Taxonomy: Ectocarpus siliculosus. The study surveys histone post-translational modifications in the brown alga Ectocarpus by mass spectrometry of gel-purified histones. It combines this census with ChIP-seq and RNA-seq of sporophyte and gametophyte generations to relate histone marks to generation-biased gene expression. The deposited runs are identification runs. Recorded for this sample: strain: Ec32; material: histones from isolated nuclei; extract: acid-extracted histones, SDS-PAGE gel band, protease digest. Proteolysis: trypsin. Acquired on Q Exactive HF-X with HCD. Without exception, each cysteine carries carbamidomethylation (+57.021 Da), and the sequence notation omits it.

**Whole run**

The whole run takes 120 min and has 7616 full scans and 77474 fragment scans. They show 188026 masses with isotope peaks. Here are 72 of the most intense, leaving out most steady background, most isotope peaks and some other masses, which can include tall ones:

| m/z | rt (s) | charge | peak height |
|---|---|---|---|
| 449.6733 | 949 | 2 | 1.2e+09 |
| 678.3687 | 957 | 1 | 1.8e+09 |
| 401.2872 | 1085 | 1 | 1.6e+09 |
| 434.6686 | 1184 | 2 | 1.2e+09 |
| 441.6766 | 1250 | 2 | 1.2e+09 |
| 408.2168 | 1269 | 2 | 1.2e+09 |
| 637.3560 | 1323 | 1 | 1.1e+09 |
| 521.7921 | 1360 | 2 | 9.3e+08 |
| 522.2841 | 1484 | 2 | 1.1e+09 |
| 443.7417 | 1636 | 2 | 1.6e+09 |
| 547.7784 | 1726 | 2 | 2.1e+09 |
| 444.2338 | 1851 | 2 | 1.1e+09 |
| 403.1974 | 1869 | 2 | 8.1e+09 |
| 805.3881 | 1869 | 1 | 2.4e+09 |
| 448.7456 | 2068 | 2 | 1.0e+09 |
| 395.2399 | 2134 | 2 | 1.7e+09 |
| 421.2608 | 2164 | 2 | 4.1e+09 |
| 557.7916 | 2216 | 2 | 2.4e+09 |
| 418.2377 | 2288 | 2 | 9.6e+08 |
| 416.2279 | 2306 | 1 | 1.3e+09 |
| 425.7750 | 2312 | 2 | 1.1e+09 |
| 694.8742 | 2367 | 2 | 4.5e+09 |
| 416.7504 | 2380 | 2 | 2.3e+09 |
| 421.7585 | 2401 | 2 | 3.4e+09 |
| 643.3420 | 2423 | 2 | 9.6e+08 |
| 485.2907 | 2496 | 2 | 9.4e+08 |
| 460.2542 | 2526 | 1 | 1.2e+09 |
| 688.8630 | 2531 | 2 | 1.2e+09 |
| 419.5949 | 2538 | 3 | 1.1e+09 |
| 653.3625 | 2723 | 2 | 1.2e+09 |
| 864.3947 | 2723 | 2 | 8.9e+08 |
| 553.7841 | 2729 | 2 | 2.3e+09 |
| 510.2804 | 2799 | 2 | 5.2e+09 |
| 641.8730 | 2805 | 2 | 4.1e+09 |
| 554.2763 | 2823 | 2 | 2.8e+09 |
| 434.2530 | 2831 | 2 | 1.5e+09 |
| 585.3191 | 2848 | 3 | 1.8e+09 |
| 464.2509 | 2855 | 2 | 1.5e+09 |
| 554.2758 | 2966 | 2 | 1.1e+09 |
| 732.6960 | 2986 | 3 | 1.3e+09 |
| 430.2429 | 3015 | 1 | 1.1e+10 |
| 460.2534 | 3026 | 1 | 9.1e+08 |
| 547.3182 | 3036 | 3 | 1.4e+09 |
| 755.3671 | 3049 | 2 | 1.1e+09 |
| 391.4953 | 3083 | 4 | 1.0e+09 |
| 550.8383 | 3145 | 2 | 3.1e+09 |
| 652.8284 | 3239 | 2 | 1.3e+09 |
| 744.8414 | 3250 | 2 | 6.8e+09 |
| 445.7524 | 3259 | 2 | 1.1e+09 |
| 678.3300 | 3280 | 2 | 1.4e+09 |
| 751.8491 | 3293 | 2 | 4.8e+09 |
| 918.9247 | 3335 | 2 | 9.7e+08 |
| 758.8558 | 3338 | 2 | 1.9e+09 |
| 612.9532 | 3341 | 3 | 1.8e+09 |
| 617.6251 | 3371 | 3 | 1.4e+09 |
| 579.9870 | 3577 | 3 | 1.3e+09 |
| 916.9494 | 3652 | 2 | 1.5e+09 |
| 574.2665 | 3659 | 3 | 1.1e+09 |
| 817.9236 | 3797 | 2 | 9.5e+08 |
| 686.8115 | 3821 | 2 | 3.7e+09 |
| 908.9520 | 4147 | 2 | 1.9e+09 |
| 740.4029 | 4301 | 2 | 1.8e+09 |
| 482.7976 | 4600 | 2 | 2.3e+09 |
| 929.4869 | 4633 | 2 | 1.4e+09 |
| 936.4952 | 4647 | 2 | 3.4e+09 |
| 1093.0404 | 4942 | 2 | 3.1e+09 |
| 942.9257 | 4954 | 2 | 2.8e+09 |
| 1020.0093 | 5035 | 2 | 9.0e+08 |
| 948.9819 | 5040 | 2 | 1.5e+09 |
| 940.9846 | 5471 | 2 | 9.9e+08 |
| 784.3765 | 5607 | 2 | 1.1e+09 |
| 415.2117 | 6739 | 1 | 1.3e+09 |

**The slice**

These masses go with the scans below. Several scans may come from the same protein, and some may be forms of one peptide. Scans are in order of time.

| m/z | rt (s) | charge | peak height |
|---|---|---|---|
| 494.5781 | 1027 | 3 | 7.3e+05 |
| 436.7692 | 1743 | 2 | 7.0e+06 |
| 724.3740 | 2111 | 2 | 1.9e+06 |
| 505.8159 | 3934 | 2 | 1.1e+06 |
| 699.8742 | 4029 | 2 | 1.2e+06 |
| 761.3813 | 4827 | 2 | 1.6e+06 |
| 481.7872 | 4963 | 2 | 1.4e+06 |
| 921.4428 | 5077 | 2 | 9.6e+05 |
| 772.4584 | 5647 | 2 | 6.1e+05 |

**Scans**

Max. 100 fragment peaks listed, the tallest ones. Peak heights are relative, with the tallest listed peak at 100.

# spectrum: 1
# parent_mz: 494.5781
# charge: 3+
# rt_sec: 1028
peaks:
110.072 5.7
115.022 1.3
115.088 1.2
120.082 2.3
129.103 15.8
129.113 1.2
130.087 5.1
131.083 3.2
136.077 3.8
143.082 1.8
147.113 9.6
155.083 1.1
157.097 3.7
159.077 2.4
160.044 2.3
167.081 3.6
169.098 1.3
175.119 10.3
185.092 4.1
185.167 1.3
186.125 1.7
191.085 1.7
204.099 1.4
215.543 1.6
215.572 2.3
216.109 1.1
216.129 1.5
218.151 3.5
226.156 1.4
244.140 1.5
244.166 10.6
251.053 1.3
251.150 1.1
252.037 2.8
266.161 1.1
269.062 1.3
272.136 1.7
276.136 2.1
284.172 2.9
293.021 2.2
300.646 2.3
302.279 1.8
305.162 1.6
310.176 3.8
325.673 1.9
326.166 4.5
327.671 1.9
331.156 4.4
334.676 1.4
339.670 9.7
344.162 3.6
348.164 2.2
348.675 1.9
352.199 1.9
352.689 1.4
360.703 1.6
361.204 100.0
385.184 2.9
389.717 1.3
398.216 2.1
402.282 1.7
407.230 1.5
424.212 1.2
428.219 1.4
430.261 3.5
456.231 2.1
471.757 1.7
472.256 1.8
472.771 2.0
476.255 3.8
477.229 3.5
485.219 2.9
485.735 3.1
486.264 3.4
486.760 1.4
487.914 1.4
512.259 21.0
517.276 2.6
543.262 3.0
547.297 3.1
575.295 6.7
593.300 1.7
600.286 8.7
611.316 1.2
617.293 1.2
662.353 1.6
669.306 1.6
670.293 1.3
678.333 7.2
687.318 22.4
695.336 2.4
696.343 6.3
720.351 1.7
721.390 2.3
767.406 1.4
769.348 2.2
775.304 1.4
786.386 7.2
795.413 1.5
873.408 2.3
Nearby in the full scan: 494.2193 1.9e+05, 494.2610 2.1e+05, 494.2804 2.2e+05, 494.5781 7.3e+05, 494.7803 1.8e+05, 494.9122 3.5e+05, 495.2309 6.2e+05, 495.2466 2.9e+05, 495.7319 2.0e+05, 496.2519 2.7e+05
What it could be:
#1 RSPGNPSVSGSGHSR (0.99)
Protein: subtilisin (Esi_0226_0040, D7FS20)
Annotated peaks:
- imm(H), 110.072
- a1+, 129.113
- y1+, 175.119
- b2+, 244.140
- y5++, 272.136
- y6++, 300.646
- b6++, 305.162
- b7-H2O++, 339.670
- y7++, 344.162
- b7++, 348.675
- y8-NH3++, 385.184
- b4+, 398.216
- y4+, 456.231
- y10-NH3++, 477.229
- y10++, 485.735
- b5+, 512.259
- y5+, 543.262
- y6+, 600.286
- y7-H2O+, 669.306
- y7-NH3+, 670.293
- b7-H2O+, 678.333
- y7+, 687.318
- b7+, 696.343
- y8+, 786.386
- b8+, 795.413

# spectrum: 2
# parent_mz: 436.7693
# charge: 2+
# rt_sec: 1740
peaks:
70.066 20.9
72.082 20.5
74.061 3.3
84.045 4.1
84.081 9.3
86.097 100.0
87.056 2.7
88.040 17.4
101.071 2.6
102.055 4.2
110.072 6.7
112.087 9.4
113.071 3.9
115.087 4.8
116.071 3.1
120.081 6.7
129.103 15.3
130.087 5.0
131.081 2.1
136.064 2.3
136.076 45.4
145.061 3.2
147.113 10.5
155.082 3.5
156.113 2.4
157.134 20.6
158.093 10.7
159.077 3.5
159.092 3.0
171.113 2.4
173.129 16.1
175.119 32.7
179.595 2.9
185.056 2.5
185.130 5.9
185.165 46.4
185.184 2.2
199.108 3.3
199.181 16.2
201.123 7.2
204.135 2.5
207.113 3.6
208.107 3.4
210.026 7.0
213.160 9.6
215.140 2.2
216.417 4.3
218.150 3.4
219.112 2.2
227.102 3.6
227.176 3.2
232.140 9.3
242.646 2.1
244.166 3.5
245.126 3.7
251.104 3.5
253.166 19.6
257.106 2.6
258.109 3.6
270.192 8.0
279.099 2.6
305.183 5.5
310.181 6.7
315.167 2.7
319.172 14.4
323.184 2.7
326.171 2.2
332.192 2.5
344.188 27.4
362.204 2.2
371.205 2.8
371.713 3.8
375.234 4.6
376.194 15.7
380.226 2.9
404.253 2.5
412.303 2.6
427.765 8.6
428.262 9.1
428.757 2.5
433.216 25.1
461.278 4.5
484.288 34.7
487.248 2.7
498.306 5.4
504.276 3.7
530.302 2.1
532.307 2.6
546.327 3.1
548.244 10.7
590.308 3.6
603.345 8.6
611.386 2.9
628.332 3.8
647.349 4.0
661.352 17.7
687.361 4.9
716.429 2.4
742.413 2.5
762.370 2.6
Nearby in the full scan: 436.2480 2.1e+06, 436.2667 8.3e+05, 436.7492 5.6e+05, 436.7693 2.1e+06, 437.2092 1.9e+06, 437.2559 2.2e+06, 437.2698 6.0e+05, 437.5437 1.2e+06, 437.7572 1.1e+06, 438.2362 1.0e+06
What it could be: no peptide assigned

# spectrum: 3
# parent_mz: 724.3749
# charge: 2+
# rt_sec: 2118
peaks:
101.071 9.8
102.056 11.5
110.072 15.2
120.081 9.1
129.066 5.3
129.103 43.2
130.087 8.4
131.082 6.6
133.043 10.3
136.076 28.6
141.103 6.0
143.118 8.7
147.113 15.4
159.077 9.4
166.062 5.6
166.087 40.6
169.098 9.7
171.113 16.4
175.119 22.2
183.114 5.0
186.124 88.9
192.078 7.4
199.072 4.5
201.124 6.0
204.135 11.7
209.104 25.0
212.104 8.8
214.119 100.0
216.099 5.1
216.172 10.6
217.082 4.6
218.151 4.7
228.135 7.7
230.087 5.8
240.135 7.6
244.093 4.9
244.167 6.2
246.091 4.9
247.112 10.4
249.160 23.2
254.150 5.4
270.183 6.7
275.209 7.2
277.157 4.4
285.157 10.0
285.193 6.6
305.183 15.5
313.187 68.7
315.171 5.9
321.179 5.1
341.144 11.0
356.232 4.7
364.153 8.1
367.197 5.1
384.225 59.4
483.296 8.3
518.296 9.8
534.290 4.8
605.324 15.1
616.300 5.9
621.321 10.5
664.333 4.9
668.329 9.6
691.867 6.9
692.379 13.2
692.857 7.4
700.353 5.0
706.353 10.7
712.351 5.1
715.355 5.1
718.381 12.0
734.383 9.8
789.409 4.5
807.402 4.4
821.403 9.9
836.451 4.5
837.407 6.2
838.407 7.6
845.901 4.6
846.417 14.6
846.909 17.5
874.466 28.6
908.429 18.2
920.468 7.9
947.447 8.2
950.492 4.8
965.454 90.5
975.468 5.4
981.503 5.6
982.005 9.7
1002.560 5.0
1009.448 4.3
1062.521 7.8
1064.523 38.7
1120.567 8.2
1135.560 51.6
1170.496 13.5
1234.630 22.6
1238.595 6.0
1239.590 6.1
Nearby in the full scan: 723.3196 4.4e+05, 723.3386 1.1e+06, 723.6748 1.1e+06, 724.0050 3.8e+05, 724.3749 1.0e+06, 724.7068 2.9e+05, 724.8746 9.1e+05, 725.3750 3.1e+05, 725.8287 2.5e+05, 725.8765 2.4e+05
What it could be:
#1 NVVAVGSSESGGVTGK (0.99)
Protein: subtilisin (Esi_0226_0040, D7FS20)
Annotated peaks:
- imm(E), 102.056
- y1-H2O+, 129.103
- y1-NH3+, 130.087
- internal TG-CO, 131.082
- internal VA-CO, 143.118
- y1+, 147.113
- internal TG, 159.077
- internal VA, 171.113
- internal VT-H2O, 183.114
- a2+, 186.124
- internal SE-H2O, 199.072
- internal VT, 201.124
- y2+, 204.135
- b2+, 214.119
- internal SE, 217.082
- internal AVG, 228.135
- internal VVA, 270.183
- a3+, 285.193
- y3+, 305.183
- b3+, 313.187
- a4+, 356.232
- b4-NH3+, 367.197
- b4+, 384.225
- b5+, 483.296
- y6+, 518.296
- y7+, 605.324
- y9+, 821.403
- y10+, 908.429
- y11-H2O+, 947.447
- y11+, 965.454
- y12+, 1064.523
- y13+, 1135.560
- y14+, 1234.630

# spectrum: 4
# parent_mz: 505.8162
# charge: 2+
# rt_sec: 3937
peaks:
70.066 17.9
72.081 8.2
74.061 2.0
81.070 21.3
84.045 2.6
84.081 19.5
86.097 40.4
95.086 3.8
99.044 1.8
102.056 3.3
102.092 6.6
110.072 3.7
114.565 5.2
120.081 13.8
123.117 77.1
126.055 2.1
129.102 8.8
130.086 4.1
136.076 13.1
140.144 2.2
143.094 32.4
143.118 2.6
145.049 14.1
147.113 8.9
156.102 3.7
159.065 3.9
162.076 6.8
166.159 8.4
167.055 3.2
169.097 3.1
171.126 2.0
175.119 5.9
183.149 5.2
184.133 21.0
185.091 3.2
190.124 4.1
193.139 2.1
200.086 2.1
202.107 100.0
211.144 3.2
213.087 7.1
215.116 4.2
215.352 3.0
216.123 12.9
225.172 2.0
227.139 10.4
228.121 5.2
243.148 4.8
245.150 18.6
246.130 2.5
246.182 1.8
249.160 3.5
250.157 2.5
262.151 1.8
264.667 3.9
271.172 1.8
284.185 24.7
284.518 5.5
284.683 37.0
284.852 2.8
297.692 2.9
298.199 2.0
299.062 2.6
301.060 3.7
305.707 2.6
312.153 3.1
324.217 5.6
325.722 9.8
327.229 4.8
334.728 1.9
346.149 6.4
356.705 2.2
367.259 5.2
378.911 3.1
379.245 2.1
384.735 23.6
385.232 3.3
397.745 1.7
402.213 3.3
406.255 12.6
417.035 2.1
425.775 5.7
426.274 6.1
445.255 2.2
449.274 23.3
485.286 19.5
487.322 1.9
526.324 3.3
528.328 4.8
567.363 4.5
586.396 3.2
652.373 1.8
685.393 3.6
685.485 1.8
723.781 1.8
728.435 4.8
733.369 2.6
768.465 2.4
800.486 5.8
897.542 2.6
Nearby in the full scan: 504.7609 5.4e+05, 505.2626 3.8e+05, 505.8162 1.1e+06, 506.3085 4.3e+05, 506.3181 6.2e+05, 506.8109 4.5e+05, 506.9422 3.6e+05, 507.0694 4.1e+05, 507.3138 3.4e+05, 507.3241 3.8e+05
What it could be:
#1 LPDVVQLVK (0.90)
Protein: subtilisin (Esi_0226_0040, D7FS20)
Annotated peaks:
- imm(P), 70.066
- imm(V), 72.081
- imm(Q-NH3), 84.045
- imm(K-NH3), 84.081
- imm(L/I), 86.097
- y1-H2O+, 129.102
- y1-NH3+, 130.086
- y1+, 147.113
- a2+, 183.149
- b2+, 211.144
- y2+, 246.182
- y8++, 449.274
- y4+, 487.322
- y5+, 586.396
- b6+, 652.373
- y7+, 800.486
- y8+, 897.542

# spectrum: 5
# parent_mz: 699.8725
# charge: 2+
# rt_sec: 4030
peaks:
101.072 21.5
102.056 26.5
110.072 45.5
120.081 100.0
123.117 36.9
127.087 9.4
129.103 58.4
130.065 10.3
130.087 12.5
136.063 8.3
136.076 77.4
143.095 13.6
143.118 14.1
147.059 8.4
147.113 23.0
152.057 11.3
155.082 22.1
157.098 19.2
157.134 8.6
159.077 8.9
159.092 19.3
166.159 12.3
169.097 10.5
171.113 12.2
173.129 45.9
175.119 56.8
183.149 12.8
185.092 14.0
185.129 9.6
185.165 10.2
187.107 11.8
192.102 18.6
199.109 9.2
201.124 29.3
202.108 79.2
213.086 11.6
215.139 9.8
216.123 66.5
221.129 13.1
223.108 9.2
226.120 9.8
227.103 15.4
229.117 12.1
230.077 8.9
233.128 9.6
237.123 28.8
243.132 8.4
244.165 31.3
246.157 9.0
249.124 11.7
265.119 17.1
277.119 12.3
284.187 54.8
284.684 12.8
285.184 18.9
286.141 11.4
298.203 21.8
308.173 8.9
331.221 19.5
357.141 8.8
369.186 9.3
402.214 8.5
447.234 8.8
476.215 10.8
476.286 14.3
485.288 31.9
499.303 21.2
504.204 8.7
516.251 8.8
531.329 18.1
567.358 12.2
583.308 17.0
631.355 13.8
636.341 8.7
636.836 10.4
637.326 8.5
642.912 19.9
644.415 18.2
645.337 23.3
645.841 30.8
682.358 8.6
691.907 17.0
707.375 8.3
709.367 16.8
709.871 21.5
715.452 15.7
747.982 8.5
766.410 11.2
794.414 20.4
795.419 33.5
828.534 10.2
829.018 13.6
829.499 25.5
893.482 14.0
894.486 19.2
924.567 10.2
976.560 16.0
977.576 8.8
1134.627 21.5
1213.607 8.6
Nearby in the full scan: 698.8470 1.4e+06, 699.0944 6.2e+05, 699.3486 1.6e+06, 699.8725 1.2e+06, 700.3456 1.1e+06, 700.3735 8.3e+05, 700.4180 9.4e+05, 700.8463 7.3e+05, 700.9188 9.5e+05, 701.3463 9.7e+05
What it could be:
#1 YTGTFNALATIAR (0.99)
Protein: Uncharacterized protein (Esi_0394_0010, D7G058)
Annotated peaks:
- imm(F), 120.081
- imm(Y), 136.076
- y1+, 175.119
- a2+, 237.123
- y2+, 246.157
- b2+, 265.119
- y5+, 531.329
- y6+, 644.415
- y7+, 715.452
- y8+, 829.499
- y9+, 976.560
- y11+, 1134.627

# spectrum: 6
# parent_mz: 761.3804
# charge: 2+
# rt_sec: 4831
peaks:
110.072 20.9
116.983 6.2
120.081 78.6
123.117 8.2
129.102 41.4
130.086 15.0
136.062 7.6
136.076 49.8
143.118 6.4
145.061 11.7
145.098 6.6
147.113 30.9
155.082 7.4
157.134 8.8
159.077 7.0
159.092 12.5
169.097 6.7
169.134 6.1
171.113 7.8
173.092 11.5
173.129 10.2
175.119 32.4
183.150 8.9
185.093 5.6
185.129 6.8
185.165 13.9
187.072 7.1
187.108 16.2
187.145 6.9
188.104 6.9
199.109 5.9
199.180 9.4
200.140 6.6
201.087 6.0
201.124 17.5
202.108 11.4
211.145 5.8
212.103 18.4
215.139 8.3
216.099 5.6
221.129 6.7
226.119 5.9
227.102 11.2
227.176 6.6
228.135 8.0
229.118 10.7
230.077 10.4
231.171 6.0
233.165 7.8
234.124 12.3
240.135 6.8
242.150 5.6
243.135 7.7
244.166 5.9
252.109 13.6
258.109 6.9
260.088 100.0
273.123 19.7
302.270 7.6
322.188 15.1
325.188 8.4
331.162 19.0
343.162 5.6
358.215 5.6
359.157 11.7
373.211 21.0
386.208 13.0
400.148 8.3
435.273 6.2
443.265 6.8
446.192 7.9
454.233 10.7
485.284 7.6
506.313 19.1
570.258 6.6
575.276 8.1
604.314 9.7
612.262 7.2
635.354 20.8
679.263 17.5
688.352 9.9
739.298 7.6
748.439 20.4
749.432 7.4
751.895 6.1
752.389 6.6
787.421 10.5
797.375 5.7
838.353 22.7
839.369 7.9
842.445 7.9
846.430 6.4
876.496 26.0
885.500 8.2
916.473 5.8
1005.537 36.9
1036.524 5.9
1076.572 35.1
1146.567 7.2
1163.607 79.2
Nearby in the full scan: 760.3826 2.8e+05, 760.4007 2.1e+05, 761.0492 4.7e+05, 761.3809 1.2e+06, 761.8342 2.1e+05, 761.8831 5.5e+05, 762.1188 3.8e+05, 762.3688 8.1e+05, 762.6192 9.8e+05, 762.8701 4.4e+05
What it could be:
#1 SGDVSAEQLEALFR (0.99)
Protein: Cwf19-like C-terminal domain-containing protein (Esi_0116_0007, D8LD91)
Annotated peaks:
- imm(F), 120.081
- b2+, 145.061
- y1+, 175.119
- b3+, 260.088
- y2+, 322.188
- a4+, 331.162
- b4+, 359.157
- y3+, 435.273
- b5+, 446.192
- y4+, 506.313
- y5+, 635.354
- y6+, 748.439
- y7+, 876.496
- y8+, 1005.537
- y9+, 1076.572
- y10+, 1163.607

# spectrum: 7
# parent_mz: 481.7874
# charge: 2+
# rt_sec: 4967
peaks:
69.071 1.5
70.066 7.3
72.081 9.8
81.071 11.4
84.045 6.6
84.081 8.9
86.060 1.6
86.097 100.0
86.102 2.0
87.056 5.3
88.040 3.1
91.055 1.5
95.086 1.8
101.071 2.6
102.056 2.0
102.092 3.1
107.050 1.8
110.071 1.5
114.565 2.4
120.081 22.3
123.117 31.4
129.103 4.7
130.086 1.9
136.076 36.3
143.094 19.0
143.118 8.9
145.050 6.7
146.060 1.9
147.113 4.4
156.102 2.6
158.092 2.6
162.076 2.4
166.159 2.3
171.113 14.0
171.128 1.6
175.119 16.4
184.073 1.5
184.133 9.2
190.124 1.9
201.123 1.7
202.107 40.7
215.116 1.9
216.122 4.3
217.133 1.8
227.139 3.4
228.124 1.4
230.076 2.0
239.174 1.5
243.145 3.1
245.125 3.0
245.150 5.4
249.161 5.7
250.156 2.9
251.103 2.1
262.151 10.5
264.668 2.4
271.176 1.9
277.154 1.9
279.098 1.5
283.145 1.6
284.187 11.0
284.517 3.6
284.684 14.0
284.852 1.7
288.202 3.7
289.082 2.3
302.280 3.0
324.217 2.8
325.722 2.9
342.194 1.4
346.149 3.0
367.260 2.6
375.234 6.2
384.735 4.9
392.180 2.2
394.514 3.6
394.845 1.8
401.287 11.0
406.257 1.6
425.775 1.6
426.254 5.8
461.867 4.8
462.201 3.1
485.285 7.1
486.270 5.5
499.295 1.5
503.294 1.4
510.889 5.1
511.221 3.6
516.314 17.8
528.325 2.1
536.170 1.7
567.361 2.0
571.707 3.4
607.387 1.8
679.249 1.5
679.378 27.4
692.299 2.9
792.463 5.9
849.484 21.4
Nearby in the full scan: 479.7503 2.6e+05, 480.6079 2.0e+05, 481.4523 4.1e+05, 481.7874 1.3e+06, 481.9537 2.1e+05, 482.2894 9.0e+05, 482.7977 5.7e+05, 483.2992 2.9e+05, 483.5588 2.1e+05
What it could be:
#1 LGLYDLLR (0.99)
Protein: Uncharacterized protein (Esi_0394_0010, D7G058)
Annotated peaks:
- imm(L/I), 86.097
- imm(D), 88.040
- imm(Y), 136.076
- a2+, 143.118
- y1-NH3+, 158.092
- b2+, 171.113
- y1+, 175.119
- y2-NH3+, 271.176
- y2+, 288.202
- internal LYD, 392.180
- y3+, 401.287
- y4+, 516.314
- y5+, 679.378
- y6+, 792.463
- y7+, 849.484

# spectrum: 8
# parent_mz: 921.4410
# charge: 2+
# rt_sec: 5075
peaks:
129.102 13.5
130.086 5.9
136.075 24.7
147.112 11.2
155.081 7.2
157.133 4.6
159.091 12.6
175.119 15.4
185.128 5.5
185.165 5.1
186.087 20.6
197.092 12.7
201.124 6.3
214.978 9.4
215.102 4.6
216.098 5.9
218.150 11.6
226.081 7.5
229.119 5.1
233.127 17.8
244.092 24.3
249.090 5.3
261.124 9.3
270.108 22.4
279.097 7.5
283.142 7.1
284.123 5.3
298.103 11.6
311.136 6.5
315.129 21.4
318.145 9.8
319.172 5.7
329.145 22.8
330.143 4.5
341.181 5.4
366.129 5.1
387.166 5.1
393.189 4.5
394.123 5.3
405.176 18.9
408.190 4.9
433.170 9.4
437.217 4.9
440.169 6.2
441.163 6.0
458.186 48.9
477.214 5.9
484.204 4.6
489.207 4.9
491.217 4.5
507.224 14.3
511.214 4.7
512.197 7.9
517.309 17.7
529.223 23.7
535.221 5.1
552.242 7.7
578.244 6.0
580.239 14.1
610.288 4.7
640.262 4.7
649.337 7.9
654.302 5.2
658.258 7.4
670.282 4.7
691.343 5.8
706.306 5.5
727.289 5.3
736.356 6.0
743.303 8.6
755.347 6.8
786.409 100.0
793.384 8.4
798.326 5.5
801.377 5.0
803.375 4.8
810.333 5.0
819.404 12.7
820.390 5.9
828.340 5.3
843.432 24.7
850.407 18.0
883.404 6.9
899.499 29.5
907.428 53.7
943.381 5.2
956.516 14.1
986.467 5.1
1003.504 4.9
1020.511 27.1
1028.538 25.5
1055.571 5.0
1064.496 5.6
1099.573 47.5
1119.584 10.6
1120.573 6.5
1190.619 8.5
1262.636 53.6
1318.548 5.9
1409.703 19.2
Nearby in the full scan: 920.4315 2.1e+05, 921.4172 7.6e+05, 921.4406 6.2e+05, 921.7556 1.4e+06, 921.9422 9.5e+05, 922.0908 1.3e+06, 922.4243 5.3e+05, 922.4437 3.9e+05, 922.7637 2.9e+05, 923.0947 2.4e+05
What it could be:
#1 DGPYFYAELPGDVVGSR (0.99)
Protein: Cwf19-like C-terminal domain-containing protein (Esi_0116_0007, D8LD91)
Annotated peaks:
- imm(Y), 136.075
- y1+, 175.119
- b3+, 270.108
- internal GPY, 318.145
- y3+, 319.172
- a4+, 405.176
- internal PYF, 408.190
- b4+, 433.170
- y5+, 517.309
- a5+, 552.242
- b5+, 580.239
- b6+, 743.303
- y8+, 786.409
- y9+, 899.499
- b8+, 943.381
- y10+, 1028.538
- y11+, 1099.573
- y12+, 1262.636
- y13+, 1409.703

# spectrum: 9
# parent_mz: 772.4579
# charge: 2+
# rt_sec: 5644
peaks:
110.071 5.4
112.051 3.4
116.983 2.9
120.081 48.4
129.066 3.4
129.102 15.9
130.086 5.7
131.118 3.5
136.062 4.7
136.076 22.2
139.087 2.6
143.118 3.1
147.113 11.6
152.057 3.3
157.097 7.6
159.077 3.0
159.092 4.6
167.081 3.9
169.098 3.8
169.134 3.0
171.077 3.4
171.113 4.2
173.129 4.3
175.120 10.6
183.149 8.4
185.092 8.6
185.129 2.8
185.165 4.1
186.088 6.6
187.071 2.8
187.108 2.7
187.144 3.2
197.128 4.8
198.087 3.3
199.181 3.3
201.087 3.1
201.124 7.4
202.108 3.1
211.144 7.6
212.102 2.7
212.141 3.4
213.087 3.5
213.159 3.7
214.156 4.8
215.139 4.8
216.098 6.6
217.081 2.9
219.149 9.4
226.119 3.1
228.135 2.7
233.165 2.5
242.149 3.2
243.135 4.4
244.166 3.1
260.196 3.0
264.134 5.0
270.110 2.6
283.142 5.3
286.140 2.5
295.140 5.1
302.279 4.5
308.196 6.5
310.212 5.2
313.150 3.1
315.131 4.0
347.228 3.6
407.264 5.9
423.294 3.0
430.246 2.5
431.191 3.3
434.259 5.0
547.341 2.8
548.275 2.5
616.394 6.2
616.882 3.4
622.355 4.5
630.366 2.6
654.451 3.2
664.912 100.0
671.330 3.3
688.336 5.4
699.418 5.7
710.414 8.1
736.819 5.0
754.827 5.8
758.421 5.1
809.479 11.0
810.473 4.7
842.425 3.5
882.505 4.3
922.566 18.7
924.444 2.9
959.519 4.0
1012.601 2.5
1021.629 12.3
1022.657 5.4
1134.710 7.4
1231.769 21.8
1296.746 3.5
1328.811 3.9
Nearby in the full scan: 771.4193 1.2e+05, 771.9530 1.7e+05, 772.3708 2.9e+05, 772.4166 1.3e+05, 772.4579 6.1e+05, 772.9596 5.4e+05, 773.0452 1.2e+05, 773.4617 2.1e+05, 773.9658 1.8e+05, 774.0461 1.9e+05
What it could be:
#1 AGSPPLVIVYLSSLK (0.99)
Protein: Uncharacterized protein (Esi_0018_0102, D7FNL1)
Annotated peaks:
- b2+, 129.066
- y1-H2O+, 129.102
- y1-NH3+, 130.086
- imm(Y), 136.076
- y1+, 147.113
- internal SP-CO, 157.097
- internal SP-H2O, 167.081
- internal LS-CO, 173.129
- internal PL-CO, 183.149
- internal SP, 185.092
- internal LV-CO, 185.165
- b3-H2O+, 198.087
- internal LS, 201.124
- internal PL, 211.144
- internal LV, 213.159
- b3+, 216.098
- y2+, 260.196
- b4-H2O+, 295.140
- internal PPL, 308.196
- internal PLV, 310.212
- b4+, 313.150
- y3+, 347.228
- internal PPLV, 407.264
- internal PLVI, 423.294
- y4+, 434.259
- y5+, 547.341
- b7+, 622.355
- y12++, 664.912
- y13-H2O++, 699.418
- y6+, 710.414
- y7+, 809.479
- y8+, 922.566
- y9+, 1021.629
- y10+, 1134.710
- y11+, 1231.769
- y12+, 1328.811

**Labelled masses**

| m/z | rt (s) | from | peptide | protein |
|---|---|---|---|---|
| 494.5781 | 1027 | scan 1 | RSPGNPSVSGSGHSR | subtilisin (D7FS20) |
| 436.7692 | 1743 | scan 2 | no label | - |
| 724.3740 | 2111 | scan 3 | NVVAVGSSESGGVTGK | subtilisin (D7FS20) |
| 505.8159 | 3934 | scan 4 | LPDVVQLVK | subtilisin (D7FS20) |
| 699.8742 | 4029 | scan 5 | YTGTFNALATIAR | Uncharacterized protein (D7G058) |
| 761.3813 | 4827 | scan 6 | SGDVSAEQLEALFR | Cwf19-like C-terminal domain-containing protein (D8LD91) |
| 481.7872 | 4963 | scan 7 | LGLYDLLR | Uncharacterized protein (D7G058) |
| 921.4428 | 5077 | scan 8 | DGPYFYAELPGDVVGSR | Cwf19-like C-terminal domain-containing protein (D8LD91) |
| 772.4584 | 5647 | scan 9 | AGSPPLVIVYLSSLK | Uncharacterized protein (D7FNL1) |

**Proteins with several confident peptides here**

- Scans 1, 3 and 4: 3 peptides of subtilisin (Esi_0226_0040, D7FS20). These scans cover residues 629-644, 1085-1093 and 1248-1262 of its 1552 residues.
- Scans 5 and 7: 2 peptides of Uncharacterized protein (Esi_0394_0010, D7G058). These scans cover residues 110-117 and 270-282 of its 333 residues.
- Scans 6 and 8: 2 peptides of Cwf19-like C-terminal domain-containing protein (Esi_0116_0007, D8LD91). These scans cover residues 216-229 and 394-410 of its 475 residues.